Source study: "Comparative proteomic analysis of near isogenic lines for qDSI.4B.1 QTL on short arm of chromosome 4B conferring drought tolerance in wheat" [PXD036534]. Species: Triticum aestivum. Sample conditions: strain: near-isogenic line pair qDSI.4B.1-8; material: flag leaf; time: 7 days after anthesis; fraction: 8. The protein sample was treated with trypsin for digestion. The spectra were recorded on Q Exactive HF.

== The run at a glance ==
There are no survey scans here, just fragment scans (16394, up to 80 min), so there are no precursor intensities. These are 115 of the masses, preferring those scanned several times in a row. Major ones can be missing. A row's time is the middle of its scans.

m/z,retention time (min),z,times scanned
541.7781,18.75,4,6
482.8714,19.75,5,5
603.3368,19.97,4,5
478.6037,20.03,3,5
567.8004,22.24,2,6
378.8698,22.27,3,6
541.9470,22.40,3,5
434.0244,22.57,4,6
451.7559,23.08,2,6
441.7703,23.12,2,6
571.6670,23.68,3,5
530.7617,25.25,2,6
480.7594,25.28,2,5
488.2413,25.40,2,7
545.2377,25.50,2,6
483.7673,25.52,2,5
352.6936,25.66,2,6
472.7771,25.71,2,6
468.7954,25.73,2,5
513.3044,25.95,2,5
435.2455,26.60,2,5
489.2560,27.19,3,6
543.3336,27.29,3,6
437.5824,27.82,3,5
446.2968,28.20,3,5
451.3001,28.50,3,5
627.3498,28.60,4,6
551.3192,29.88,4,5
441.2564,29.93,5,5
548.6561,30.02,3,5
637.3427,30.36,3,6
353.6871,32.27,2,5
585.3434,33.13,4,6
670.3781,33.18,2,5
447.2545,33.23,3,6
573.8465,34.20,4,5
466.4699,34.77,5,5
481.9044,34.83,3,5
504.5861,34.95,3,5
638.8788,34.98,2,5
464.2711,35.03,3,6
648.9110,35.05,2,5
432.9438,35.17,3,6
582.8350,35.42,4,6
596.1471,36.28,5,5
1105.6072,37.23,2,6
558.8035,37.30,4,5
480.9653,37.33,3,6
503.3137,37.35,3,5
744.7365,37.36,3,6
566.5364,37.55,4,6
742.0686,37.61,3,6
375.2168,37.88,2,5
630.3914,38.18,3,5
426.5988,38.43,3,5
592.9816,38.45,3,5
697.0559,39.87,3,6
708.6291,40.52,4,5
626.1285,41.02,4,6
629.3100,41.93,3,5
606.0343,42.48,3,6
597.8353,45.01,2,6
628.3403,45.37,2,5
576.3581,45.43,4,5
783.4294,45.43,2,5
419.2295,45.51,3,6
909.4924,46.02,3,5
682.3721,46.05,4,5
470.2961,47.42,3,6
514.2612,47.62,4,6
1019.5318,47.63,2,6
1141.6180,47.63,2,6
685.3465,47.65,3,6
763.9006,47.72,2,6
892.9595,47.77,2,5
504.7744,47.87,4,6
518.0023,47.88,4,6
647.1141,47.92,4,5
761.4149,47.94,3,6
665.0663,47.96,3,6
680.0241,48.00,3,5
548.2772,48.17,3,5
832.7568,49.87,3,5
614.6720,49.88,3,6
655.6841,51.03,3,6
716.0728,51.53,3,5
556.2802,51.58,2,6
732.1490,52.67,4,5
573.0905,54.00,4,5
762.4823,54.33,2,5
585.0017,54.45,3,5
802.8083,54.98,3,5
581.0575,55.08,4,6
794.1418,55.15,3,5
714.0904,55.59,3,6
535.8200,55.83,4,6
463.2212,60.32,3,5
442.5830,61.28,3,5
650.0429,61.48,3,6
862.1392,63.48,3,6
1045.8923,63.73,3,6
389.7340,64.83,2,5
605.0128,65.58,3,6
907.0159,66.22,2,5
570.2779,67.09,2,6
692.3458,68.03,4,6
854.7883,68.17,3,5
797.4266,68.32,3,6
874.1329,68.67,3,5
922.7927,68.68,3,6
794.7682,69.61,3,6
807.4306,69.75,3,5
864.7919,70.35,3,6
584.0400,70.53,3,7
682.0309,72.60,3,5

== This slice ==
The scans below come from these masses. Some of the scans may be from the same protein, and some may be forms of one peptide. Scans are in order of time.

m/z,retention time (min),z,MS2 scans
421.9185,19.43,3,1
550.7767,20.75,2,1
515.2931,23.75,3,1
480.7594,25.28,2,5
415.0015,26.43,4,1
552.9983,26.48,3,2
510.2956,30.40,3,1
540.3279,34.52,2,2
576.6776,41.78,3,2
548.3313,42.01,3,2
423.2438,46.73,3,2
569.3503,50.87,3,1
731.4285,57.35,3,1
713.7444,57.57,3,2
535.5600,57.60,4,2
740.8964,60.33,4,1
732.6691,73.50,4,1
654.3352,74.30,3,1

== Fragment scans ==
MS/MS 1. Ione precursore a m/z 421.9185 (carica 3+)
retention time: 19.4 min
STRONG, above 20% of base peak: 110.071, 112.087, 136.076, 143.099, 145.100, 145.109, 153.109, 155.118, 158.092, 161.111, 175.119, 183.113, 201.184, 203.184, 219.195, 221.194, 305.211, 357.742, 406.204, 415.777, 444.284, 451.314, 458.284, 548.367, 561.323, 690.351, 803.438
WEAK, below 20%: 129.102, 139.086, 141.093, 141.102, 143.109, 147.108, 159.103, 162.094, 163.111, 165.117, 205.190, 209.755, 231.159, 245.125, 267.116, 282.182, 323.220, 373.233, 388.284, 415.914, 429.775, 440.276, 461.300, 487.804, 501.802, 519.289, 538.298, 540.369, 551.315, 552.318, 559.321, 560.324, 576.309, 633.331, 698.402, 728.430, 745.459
Peptide call: (itraq8)-RLGGGLGSSR (0.99)
Labelled peaks:
175.12: y1
406.20: y4
519.29: y5
576.31: y6
633.33: y7
690.35: y8
803.44: y9
231.16: b1^2+
745.46: b5
373.23: b5^2+
429.78: b6^2+
458.28: b7^2+
501.80: b8^2+
158.09: y1-NH3
245.13: y2-NH3
728.43: b5-NH3
415.91: prec-H2O^3+
112.09: imm R-NH3
305.21: whole tag

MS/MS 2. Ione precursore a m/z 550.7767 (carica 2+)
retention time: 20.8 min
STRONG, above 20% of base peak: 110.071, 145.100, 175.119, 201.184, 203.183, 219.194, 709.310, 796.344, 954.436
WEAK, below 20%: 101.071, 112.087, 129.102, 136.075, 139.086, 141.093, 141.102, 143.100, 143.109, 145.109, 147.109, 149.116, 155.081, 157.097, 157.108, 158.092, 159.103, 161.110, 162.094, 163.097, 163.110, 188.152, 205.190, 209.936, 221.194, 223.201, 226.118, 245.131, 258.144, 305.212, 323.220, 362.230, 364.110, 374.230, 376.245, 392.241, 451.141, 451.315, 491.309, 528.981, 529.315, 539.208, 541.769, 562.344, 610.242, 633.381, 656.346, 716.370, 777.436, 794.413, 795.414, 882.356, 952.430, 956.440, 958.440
Peptide call: (itraq8)-SVAASGC(mmts)R (0.99)
Labelled peaks:
175.12: y1
539.21: y5
610.24: y6
709.31: y7
392.24: b1
491.31: b2
562.34: b3
633.38: b4
777.44: b6
157.11: y1-H2O
158.09: y1-NH3
364.11: y3-NH3
451.14: y4-NH3
541.77: prec-H2O^2+
112.09: imm R-NH3
305.21: whole tag

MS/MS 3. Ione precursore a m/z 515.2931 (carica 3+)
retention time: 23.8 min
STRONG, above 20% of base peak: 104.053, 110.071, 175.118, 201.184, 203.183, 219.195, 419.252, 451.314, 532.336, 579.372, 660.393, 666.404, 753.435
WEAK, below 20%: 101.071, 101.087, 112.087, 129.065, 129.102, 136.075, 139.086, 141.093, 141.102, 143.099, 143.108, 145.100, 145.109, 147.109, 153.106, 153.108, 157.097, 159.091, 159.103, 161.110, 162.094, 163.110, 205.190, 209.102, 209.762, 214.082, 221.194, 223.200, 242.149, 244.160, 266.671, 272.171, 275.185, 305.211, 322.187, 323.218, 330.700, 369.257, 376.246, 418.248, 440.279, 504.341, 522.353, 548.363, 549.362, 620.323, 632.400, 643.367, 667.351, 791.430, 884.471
Peptide call: (itraq8)-NLQMSSGAK(itraq8) (0.99)
Labelled peaks:
451.31: y1
522.35: y2
579.37: y3
666.40: y4
753.44: y5
884.47: y6
419.25: b1
532.34: b2
660.39: b3
791.43: b4
643.37: b3-NH3
504.34: a2
632.40: a3
129.07: internal-GA
242.15: internal-LQ
101.07: imm Q
104.05: imm M
305.21: whole tag

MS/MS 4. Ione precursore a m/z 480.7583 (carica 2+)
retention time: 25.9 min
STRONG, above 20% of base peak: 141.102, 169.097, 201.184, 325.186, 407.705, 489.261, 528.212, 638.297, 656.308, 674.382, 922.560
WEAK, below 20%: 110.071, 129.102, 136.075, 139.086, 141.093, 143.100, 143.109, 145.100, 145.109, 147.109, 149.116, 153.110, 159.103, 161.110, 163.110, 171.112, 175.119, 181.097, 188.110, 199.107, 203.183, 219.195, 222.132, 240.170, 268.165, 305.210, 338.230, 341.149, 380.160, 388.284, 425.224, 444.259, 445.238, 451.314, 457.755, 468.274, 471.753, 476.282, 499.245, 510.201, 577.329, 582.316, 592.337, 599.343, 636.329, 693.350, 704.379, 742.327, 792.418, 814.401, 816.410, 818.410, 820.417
Peptide call: no peptide assigned

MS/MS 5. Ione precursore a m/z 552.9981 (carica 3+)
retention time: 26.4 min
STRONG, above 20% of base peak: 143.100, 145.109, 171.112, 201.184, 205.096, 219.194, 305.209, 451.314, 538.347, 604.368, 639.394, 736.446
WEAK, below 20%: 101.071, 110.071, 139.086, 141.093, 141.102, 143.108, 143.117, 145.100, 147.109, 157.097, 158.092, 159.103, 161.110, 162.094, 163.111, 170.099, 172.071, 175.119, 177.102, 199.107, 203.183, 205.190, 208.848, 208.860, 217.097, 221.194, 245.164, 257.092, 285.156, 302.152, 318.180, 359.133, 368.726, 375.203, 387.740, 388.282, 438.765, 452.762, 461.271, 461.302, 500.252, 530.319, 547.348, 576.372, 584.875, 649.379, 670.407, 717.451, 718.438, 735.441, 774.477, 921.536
Peptide call: FGLGNK(itraq8)PTSK(itraq8) (0.99)
Labelled peaks:
451.31: y1
538.35: y2
639.39: y3
736.45: y4
368.73: y4^2+
584.88: y5^2+
670.41: y7^2+
205.10: b2
318.18: b3
375.20: b4
921.54: b6
461.27: b6^2+
718.44: y4-H2O
452.76: b6-NH3^2+
177.10: a2
285.16: internal-LGN
604.37: internal-GNK(itraq8)
717.45: internal-LGNK(itraq8)
305.21: whole tag

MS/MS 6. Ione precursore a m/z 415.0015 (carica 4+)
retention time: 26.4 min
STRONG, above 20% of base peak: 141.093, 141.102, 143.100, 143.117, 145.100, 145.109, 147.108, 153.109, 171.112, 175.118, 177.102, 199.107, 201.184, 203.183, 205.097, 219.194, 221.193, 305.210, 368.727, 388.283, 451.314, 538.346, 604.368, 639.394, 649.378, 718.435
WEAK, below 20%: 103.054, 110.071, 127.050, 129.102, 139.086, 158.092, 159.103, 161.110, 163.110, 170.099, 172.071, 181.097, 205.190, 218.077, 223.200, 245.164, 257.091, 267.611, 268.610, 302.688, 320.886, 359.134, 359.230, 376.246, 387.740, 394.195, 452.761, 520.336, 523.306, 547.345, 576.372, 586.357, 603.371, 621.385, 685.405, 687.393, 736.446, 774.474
Same neutral mass as scan 5, in a different charge state and at about the same time. The peaks in common include scan 5's b2, y1, y2, y3, y4 and y4^2+.
Peptide call: FGLGNK(itraq8)PTSK(itraq8) (0.99)
Labelled peaks:
451.31: y1
538.35: y2
639.39: y3
736.45: y4
368.73: y4^2+
205.10: b2
520.34: y2-H2O
621.39: y3-H2O
718.44: y4-H2O
452.76: b6-NH3^2+
177.10: a2
604.37: internal-GNK(itraq8)
305.21: whole tag

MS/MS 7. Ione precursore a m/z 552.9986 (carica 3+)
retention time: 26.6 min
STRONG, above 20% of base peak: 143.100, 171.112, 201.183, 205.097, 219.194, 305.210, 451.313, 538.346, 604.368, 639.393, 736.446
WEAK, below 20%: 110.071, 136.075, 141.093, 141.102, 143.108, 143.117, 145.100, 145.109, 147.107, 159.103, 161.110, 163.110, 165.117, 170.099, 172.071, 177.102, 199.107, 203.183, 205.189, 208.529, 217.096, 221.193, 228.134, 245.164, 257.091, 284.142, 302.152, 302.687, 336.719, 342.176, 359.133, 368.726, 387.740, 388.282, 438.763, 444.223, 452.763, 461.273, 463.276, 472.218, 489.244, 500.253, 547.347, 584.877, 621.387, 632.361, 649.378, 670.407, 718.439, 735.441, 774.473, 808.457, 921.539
Same precursor as scan 5 and at about the same time. Recurring here: that scan's b6^2+, y1, y2, y3, y4, y4^2+, y5^2+ and y7^2+.
Peptide call: FGLGNK(itraq8)PTSK(itraq8) (0.99)
Labelled peaks:
451.31: y1
538.35: y2
639.39: y3
736.45: y4
368.73: y4^2+
584.88: y5^2+
670.41: y7^2+
205.10: b2
489.24: b5
921.54: b6
461.27: b6^2+
621.39: y3-H2O
718.44: y4-H2O
472.22: b5-NH3
452.76: b6-NH3^2+
177.10: a2
228.13: internal-GLG
342.18: internal-GLGN
604.37: internal-GNK(itraq8)
305.21: whole tag

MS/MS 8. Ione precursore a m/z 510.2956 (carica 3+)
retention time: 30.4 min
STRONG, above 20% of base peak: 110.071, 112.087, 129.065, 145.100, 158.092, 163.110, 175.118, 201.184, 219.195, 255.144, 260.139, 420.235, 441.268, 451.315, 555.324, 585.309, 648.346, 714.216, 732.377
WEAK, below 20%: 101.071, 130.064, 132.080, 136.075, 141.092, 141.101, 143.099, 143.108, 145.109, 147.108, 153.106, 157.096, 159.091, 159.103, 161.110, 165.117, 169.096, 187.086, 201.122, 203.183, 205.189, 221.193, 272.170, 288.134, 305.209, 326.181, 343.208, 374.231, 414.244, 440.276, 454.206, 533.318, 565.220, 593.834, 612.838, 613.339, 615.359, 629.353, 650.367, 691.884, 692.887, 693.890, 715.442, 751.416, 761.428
Peptide call: (itraq8)-DLDLTRPAAPR (0.99)
Labelled peaks:
175.12: y1
272.17: y2
343.21: y3
414.24: y4
441.27: y8^2+
555.32: y10^2+
420.24: b1
533.32: b2
648.35: b3
761.43: b4
593.83: b8^2+
629.35: b9^2+
158.09: y1-NH3
255.14: y2-NH3
326.18: y3-NH3
650.37: y6-NH3
751.42: y7-NH3
112.09: imm R-NH3
305.21: whole tag

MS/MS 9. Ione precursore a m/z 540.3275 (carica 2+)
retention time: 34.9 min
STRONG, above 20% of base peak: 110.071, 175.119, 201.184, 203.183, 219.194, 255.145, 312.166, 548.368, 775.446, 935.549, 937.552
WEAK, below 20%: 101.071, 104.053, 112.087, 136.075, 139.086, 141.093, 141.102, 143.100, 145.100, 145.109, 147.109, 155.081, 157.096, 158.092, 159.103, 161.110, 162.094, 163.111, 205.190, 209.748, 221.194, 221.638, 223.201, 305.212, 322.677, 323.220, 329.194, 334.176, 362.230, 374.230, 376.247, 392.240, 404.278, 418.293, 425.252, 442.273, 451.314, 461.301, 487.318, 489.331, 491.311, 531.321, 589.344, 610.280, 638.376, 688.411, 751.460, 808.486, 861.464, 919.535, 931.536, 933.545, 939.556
Peptide call: (itraq8)-SVFLGPR (0.99)
Labelled peaks:
175.12: y1
329.19: y3
442.27: y4
221.64: y4^2+
589.34: y5
688.41: y6
392.24: b1
491.31: b2
638.38: b3
751.46: b4
808.49: b5
158.09: y1-NH3
255.15: y2-NH3
312.17: y3-NH3
425.25: y4-NH3
531.32: prec-H2O^2+
112.09: imm R-NH3
305.21: whole tag

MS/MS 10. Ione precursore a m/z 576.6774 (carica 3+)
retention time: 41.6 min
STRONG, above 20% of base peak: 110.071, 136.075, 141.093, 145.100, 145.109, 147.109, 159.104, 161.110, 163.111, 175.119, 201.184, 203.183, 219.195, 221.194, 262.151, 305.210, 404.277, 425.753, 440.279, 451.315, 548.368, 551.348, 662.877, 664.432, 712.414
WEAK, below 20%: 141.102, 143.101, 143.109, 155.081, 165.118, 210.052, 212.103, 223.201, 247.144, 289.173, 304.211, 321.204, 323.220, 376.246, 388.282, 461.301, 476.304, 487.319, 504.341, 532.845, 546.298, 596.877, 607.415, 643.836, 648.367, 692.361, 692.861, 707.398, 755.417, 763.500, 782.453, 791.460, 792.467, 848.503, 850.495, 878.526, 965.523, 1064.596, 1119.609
Peptide call: (itraq8)-VFLVDGADRK(itraq8) (0.99)
Labelled peaks:
451.32: y1
607.42: y2
304.21: y2^2+
850.50: y5
425.75: y5^2+
965.52: y6
1064.60: y7
662.88: y9^2+
404.28: b1
551.35: b2
664.43: b3
763.50: b4
878.53: b5
305.21: whole tag

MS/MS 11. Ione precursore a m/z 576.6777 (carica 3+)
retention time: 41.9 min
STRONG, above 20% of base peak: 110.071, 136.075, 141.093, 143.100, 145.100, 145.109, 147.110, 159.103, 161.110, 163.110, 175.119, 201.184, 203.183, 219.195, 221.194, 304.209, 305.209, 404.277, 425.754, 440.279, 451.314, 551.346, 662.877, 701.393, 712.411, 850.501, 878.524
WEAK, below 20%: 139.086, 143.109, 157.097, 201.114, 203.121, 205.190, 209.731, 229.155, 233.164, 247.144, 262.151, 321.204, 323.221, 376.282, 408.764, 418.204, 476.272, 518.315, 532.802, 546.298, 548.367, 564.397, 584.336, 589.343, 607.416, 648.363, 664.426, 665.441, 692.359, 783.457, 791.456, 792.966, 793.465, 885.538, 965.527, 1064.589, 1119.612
Same precursor as scan 10 and at about the same time. Shared peaks include scan 10's y1, y2, y2^2+, y5, y5^2+, y6, y7 and y9^2+.
Peptide call: (itraq8)-VFLVDGADRK(itraq8) (0.99)
Labelled peaks:
451.31: y1
607.42: y2
304.21: y2^2+
850.50: y5
425.75: y5^2+
965.53: y6
1064.59: y7
532.80: y7^2+
589.34: y8^2+
662.88: y9^2+
404.28: b1
551.35: b2
664.43: b3
878.52: b5
376.28: a1
305.21: whole tag

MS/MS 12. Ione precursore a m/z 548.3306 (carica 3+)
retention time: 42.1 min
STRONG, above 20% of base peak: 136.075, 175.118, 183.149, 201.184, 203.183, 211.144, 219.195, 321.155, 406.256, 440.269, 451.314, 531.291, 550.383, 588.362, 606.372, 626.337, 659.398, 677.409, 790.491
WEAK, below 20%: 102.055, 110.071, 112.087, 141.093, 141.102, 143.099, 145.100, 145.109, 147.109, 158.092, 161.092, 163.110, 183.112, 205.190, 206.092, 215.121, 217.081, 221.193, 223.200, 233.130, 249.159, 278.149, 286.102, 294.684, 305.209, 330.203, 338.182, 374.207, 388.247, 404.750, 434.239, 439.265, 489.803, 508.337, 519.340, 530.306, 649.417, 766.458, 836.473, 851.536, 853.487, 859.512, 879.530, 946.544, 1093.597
Peptide call: (itraq8)-TISAISSEVK(itraq8) (0.99)
Labelled peaks:
451.31: y1
550.38: y2
766.46: y4
853.49: y5
406.26: b1
519.34: b2
606.37: b3
677.41: b4
790.49: b5
1093.60: b8
588.36: b3-H2O
659.40: b4-H2O
859.51: b6-H2O
946.54: b7-H2O
649.42: a4
102.06: imm E
305.21: whole tag

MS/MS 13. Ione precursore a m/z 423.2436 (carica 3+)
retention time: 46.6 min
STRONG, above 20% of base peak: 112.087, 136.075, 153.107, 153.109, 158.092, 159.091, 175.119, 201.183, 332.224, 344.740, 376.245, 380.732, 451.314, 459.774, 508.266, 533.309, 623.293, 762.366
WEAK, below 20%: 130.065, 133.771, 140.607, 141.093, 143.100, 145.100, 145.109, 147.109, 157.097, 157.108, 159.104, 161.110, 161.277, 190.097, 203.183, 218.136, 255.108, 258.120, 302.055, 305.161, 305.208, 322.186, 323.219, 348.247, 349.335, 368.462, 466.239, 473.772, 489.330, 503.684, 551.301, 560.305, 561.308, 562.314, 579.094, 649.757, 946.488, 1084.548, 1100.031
Peptide call: (itraq8)-AIRDWFR (0.99)
Labelled peaks:
175.12: y1
322.19: y2
508.27: y3
623.29: y4
376.25: b1
489.33: b2
323.22: b3^2+
380.73: b4^2+
473.77: b5^2+
157.11: y1-H2O
158.09: y1-NH3
305.16: y2-NH3
762.37: y5-NH3
112.09: imm R-NH3
159.09: imm W

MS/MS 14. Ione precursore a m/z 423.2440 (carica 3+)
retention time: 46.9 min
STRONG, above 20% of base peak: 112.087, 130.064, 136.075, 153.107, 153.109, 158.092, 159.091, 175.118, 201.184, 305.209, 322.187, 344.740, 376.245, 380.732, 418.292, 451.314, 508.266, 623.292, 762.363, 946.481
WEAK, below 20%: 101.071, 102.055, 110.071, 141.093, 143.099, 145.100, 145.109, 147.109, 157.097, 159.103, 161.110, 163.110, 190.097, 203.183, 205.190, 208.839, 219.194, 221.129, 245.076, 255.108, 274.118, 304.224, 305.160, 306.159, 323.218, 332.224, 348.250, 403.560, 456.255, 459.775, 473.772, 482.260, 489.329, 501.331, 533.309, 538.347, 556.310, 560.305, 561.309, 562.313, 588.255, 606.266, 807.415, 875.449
Same precursor as scan 13 and at about the same time. Shared peaks include scan 13's b2, b3^2+, b4^2+, b5^2+, y1, y2, y3 and y4.
Peptide call: (itraq8)-AIRDWFR (0.99)
Labelled peaks:
175.12: y1
322.19: y2
508.27: y3
623.29: y4
376.25: b1
489.33: b2
323.22: b3^2+
380.73: b4^2+
473.77: b5^2+
158.09: y1-NH3
305.16: y2-NH3
606.27: y4-NH3
762.36: y5-NH3
875.45: y6-NH3
348.25: a1
112.09: imm R-NH3
159.09: imm W
305.21: whole tag

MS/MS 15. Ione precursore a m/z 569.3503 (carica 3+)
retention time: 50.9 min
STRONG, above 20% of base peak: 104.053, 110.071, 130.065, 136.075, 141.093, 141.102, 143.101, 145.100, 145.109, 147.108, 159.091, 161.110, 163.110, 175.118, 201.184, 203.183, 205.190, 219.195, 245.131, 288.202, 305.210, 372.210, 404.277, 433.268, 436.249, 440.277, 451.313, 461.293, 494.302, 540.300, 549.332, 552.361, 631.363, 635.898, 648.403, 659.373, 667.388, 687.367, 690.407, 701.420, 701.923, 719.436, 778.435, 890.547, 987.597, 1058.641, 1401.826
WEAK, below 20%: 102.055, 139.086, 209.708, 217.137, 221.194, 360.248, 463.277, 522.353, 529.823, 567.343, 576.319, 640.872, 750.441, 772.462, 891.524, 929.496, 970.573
Peptide call: (itraq8)-MLVAPPWK(itraq8)R (0.99)
Labelled peaks:
175.12: y1
890.55: y4
987.60: y5
494.30: y5^2+
1058.64: y6
529.82: y6^2+
635.90: y8^2+
436.25: b1
549.33: b2
648.40: b3
719.44: b4
970.57: y5-NH3
701.42: b4-H2O
104.05: imm M
159.09: imm W
305.21: whole tag

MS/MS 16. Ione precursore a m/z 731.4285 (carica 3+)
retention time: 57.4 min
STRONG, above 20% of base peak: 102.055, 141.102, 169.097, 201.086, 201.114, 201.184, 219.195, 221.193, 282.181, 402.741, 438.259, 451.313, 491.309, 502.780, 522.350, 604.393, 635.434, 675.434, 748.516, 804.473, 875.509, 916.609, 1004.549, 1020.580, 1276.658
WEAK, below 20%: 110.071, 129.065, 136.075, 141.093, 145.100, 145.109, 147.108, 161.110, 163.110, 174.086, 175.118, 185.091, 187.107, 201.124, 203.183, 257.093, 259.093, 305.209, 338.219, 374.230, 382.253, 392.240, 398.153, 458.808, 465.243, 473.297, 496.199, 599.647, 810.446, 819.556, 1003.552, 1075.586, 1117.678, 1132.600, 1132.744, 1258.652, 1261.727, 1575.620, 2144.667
Peptide call: (itraq8)-SVIAEAEAGGSPALIAK(itraq8) (0.99)
Labelled peaks:
451.31: y1
522.35: y2
635.43: y3
748.52: y4
819.56: y5
916.61: y6
458.81: y6^2+
1117.68: y9
392.24: b1
491.31: b2
604.39: b3
675.43: b4
804.47: b5
875.51: b6
1004.55: b7
1075.59: b8
1132.60: b9
1276.66: b11
473.30: b2-H2O
1258.65: b11-H2O
129.07: internal-AG
141.10: internal-PA-CO
169.10: internal-PA
185.09: internal-SP
201.09: internal-AE
282.18: internal-PAL
102.06: imm E
305.21: whole tag

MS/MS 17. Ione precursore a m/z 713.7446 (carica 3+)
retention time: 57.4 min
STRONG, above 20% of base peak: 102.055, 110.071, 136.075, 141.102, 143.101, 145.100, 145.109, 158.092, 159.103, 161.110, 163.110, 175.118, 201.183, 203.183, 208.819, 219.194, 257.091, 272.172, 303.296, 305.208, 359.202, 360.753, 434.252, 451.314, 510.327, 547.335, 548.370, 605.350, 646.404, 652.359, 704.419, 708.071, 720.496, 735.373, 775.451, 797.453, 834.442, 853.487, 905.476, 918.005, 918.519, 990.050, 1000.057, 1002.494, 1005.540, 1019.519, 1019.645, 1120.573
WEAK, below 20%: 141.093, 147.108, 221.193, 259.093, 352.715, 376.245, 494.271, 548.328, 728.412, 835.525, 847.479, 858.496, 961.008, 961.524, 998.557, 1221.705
Peptide call: (itraq8)-ELVSNASDALDK(itraq8)LR (0.99)
Labelled peaks:
175.12: y1
720.50: y3
360.75: y3^2+
835.53: y4
1019.65: y6
510.33: y6^2+
1221.71: y8
853.49: y13^2+
434.25: b1
547.34: b2
646.40: b3
847.48: b5
918.52: b6
1005.54: b7
1120.57: b8
158.09: y1-NH3
918.01: b12-NH3^2+
708.07: prec-NH3^3+
102.06: imm E
305.21: whole tag

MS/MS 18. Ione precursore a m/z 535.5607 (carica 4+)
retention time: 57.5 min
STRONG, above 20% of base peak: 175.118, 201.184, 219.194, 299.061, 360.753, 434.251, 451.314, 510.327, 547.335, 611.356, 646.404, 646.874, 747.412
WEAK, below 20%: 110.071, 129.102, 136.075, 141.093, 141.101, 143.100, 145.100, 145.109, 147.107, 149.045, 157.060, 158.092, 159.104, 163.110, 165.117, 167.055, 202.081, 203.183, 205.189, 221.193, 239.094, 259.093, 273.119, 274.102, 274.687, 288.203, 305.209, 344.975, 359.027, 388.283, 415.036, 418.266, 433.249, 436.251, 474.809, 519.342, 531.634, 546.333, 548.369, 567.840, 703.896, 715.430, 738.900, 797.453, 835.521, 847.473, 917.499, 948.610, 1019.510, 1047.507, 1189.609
Same neutral mass as scan 17, at another charge and at about the same time. Recurring here: scan 17's b1, b2, b3, b5, y1, y3^2+, y4 and y6^2+.
Peptide call: (itraq8)-ELVSNASDALDK(itraq8)LR (0.99)
Labelled peaks:
175.12: y1
288.20: y2
360.75: y3^2+
835.52: y4
418.27: y4^2+
948.61: y5
474.81: y5^2+
510.33: y6^2+
567.84: y7^2+
611.36: y8^2+
646.87: y9^2+
703.90: y10^2+
747.41: y11^2+
531.63: y12^3+
434.25: b1
547.34: b2
646.40: b3
847.47: b5
158.09: y1-NH3
738.90: y11-NH3^2+
715.43: b4-H2O
519.34: a2
202.08: internal-SN
273.12: internal-SNA
274.10: internal-ASD
305.21: whole tag

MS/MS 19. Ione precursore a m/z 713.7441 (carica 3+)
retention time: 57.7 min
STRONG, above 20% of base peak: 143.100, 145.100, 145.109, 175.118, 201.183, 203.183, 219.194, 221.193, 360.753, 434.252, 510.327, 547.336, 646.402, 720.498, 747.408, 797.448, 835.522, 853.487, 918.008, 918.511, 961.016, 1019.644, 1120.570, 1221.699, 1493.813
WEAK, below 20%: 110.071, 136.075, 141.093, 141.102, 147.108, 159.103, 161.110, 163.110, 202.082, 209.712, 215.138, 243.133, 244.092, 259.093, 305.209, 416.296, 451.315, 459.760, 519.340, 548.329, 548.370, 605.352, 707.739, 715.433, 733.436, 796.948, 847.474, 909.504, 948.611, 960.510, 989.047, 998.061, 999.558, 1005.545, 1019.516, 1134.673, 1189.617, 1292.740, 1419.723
Same precursor as scan 17 and at about the same time. The peaks in common include that scan's y1, y3, y3^2+, y4, y6, y6^2+, y8 and y13^2+.
Peptide call: (itraq8)-ELVSNASDALDK(itraq8)LR (0.99)
Labelled peaks:
175.12: y1
720.50: y3
360.75: y3^2+
835.52: y4
948.61: y5
1019.64: y6
510.33: y6^2+
1134.67: y7
1221.70: y8
1292.74: y9
1493.81: y11
747.41: y11^2+
796.95: y12^2+
853.49: y13^2+
434.25: b1
547.34: b2
646.40: b3
733.44: b4
847.47: b5
918.51: b6
1005.55: b7
1120.57: b8
1419.72: b11
715.43: b4-H2O
918.01: b12-NH3^2+
519.34: a2
707.74: prec-H2O^3+
202.08: internal-SN
548.33: internal-DK(itraq8)
305.21: whole tag
797.45: y12^2+ M+1

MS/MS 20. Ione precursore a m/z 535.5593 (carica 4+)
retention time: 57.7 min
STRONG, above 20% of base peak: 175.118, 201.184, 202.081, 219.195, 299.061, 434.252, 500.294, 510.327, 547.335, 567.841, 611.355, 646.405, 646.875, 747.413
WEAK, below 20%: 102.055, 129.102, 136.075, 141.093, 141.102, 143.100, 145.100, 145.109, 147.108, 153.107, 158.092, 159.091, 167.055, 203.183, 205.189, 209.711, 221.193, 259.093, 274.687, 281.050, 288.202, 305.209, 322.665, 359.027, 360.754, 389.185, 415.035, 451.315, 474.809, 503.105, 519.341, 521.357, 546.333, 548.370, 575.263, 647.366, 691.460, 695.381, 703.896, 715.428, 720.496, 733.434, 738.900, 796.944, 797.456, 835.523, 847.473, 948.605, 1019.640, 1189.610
Same neutral mass as scan 19, at another charge and at about the same time. Recurring here: scan 19's y3, y3^2+, y4, y5, y6, y6^2+, y11^2+ and y12^2+.
Peptide call: (itraq8)-ELVSNASDALDK(itraq8)LR (0.99)
Labelled peaks:
175.12: y1
288.20: y2
720.50: y3
360.75: y3^2+
835.52: y4
948.61: y5
474.81: y5^2+
1019.64: y6
510.33: y6^2+
567.84: y7^2+
611.36: y8^2+
646.88: y9^2+
703.90: y10^2+
747.41: y11^2+
796.94: y12^2+
434.25: b1
547.34: b2
646.41: b3
733.43: b4
847.47: b5
158.09: y1-NH3
695.38: y10-NH3^2+
738.90: y11-NH3^2+
715.43: b4-H2O
519.34: a2
202.08: internal-SN
102.06: imm E
305.21: whole tag

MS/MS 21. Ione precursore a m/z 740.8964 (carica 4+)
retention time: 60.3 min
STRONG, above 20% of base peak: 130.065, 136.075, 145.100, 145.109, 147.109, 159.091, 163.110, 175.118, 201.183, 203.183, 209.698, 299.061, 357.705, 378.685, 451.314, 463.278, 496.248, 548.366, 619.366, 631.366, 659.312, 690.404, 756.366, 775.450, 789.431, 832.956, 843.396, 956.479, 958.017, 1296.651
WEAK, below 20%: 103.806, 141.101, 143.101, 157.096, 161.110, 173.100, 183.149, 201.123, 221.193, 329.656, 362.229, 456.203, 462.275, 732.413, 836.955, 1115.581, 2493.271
Peptide call: (itraq8)-GTPATGWAAK(itraq8)DPSGVLSPYSFSR (0.99)
Labelled peaks:
175.12: y1
496.25: y4
659.31: y5
756.37: y6
378.69: y6^2+
843.40: y7
956.48: y8
1296.65: y12
958.02: y15^2+
362.23: b1
463.28: b2
631.37: b4
732.41: b5
789.43: b6
775.45: b10^2+
832.96: b11^2+
157.10: internal-GV
201.12: internal-LS
619.37: internal-AK(itraq8)D
690.40: internal-AAK(itraq8)D
136.08: imm Y
159.09: imm W

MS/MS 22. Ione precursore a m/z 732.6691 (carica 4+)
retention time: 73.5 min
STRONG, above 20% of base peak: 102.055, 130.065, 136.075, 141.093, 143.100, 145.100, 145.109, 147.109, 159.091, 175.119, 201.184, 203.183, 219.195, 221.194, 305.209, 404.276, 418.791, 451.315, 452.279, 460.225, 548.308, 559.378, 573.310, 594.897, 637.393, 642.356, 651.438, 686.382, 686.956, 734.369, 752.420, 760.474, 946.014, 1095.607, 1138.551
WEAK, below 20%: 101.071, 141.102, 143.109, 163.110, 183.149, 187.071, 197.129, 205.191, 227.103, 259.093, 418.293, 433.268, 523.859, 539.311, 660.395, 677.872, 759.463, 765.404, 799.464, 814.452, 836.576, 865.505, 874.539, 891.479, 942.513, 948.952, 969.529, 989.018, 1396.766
Peptide call: (itraq8)-VK(itraq8)PLAALAM(ox)IDEGELDWK(itraq8) (0.99)
Labelled peaks:
451.32: y1
637.39: y2
752.42: y3
865.51: y4
404.28: b1
836.58: b2
418.79: b2^2+
523.86: b4^2+
559.38: b5^2+
594.90: b6^2+
651.44: b7^2+
686.96: b8^2+
760.47: b9^2+
989.02: y15-H2O^2+
102.06: imm E
159.09: imm W
305.21: whole tag

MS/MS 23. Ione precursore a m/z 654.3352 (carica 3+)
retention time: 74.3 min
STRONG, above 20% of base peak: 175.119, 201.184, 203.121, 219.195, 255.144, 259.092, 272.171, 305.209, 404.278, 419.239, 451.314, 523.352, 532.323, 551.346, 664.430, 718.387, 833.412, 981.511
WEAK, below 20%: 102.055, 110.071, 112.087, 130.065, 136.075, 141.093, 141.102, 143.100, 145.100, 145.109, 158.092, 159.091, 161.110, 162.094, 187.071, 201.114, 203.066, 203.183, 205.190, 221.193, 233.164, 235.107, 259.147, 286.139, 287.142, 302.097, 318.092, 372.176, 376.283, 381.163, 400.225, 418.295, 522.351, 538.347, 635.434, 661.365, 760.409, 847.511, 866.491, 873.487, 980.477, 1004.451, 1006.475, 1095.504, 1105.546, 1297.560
Peptide call: (itraq8)-VFISDDFDGELFPR (0.99)
Labelled peaks:
175.12: y1
272.17: y2
419.24: y3
532.32: y4
661.37: y5
718.39: y6
833.41: y7
980.48: y8
1095.50: y9
1297.56: y11
404.28: b1
551.35: b2
664.43: b3
866.49: b5
981.51: b6
158.09: y1-NH3
255.14: y2-NH3
376.28: a1
523.35: a2
187.07: internal-GE
203.07: internal-SD
302.10: internal-DGE
318.09: internal-SDD
102.06: imm E
112.09: imm R-NH3
305.21: whole tag

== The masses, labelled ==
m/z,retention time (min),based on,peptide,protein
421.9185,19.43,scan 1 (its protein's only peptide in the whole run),(itraq8)-RLGGGLGSSR,RRM domain-containing protein (A0A3B5XWZ0) (rests on one peptide)
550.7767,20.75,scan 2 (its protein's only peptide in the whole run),(itraq8)-SVAASGC(mmts)R,Sulfotransferase (A0A7H4LKJ4) (rests on one peptide)
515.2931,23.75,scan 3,(itraq8)-NLQMSSGAK(itraq8),K Homology domain-containing protein (A0A3B6SEK1)
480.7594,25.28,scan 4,no label,-
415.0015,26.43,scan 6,FGLGNK(itraq8)PTSK(itraq8),inorganic diphosphatase (A0A9R1L7T6)
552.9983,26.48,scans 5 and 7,FGLGNK(itraq8)PTSK(itraq8),inorganic diphosphatase (A0A9R1L7T6)
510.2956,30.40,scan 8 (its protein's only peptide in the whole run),(itraq8)-DLDLTRPAAPR,Small ribosomal subunit protein bS18c (A0A3B5YZY2) (rests on one peptide)
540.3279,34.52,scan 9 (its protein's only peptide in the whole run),(itraq8)-SVFLGPR,Glycosyltransferase (A0A3B5Y3S1) (rests on one peptide)
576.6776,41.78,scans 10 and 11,(itraq8)-VFLVDGADRK(itraq8),inorganic diphosphatase (A0A9R1L7T6)
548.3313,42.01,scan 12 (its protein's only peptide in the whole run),(itraq8)-TISAISSEVK(itraq8),Dihydrolipoamide acetyltransferase component of pyruvate dehydrogenase complex (A0A9R1MLB4) (rests on one peptide)
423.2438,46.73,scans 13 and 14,(itraq8)-AIRDWFR,inorganic diphosphatase (A0A9R1L7T6)
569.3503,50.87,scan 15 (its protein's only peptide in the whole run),(itraq8)-MLVAPPWK(itraq8)R,Peptidase S49 domain-containing protein (A0A9R1LL01) (rests on one peptide)
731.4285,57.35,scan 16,(itraq8)-SVIAEAEAGGSPALIAK(itraq8),K Homology domain-containing protein (A0A3B6SEK1)
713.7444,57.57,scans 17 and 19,(itraq8)-ELVSNASDALDK(itraq8)LR,Histidine kinase/HSP90-like ATPase domain-containing protein (A0A3B6MP73)
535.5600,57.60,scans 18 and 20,(itraq8)-ELVSNASDALDK(itraq8)LR,Histidine kinase/HSP90-like ATPase domain-containing protein (A0A3B6MP73)
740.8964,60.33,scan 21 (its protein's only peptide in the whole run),(itraq8)-GTPATGWAAK(itraq8)DPSGVLSPYSFSR,cinnamyl-alcohol dehydrogenase (A0A3B6KIP0) (rests on one peptide)
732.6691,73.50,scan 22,(itraq8)-VK(itraq8)PLAALAM(ox)IDEGELDWK(itraq8),inorganic diphosphatase (A0A9R1L7T6)
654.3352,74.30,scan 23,(itraq8)-VFISDDFDGELFPR,Histidine kinase/HSP90-like ATPase domain-containing protein (A0A3B6MP73)

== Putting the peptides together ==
- Scans 3 and 16: 2 peptides of K Homology domain-containing protein (LOC123158361, A0A3B6SEK1). These scans cover residues 178-186 and 222-238 of its 687 residues.
- Scans 5, 6, 7, 10, 11, 13, 14 and 22: 4 peptides of inorganic diphosphatase (CFC21_084689, A0A9R1L7T6). These scans cover residues 67-76, 182-199, 229-235 and 248-257 of its 287 residues.
- Scans 17, 18, 19, 20 and 23: 2 peptides of Histidine kinase/HSP90-like ATPase domain-containing protein (A0A3B6MP73). These scans cover residues 281-294 and 586-599 of its 957 residues.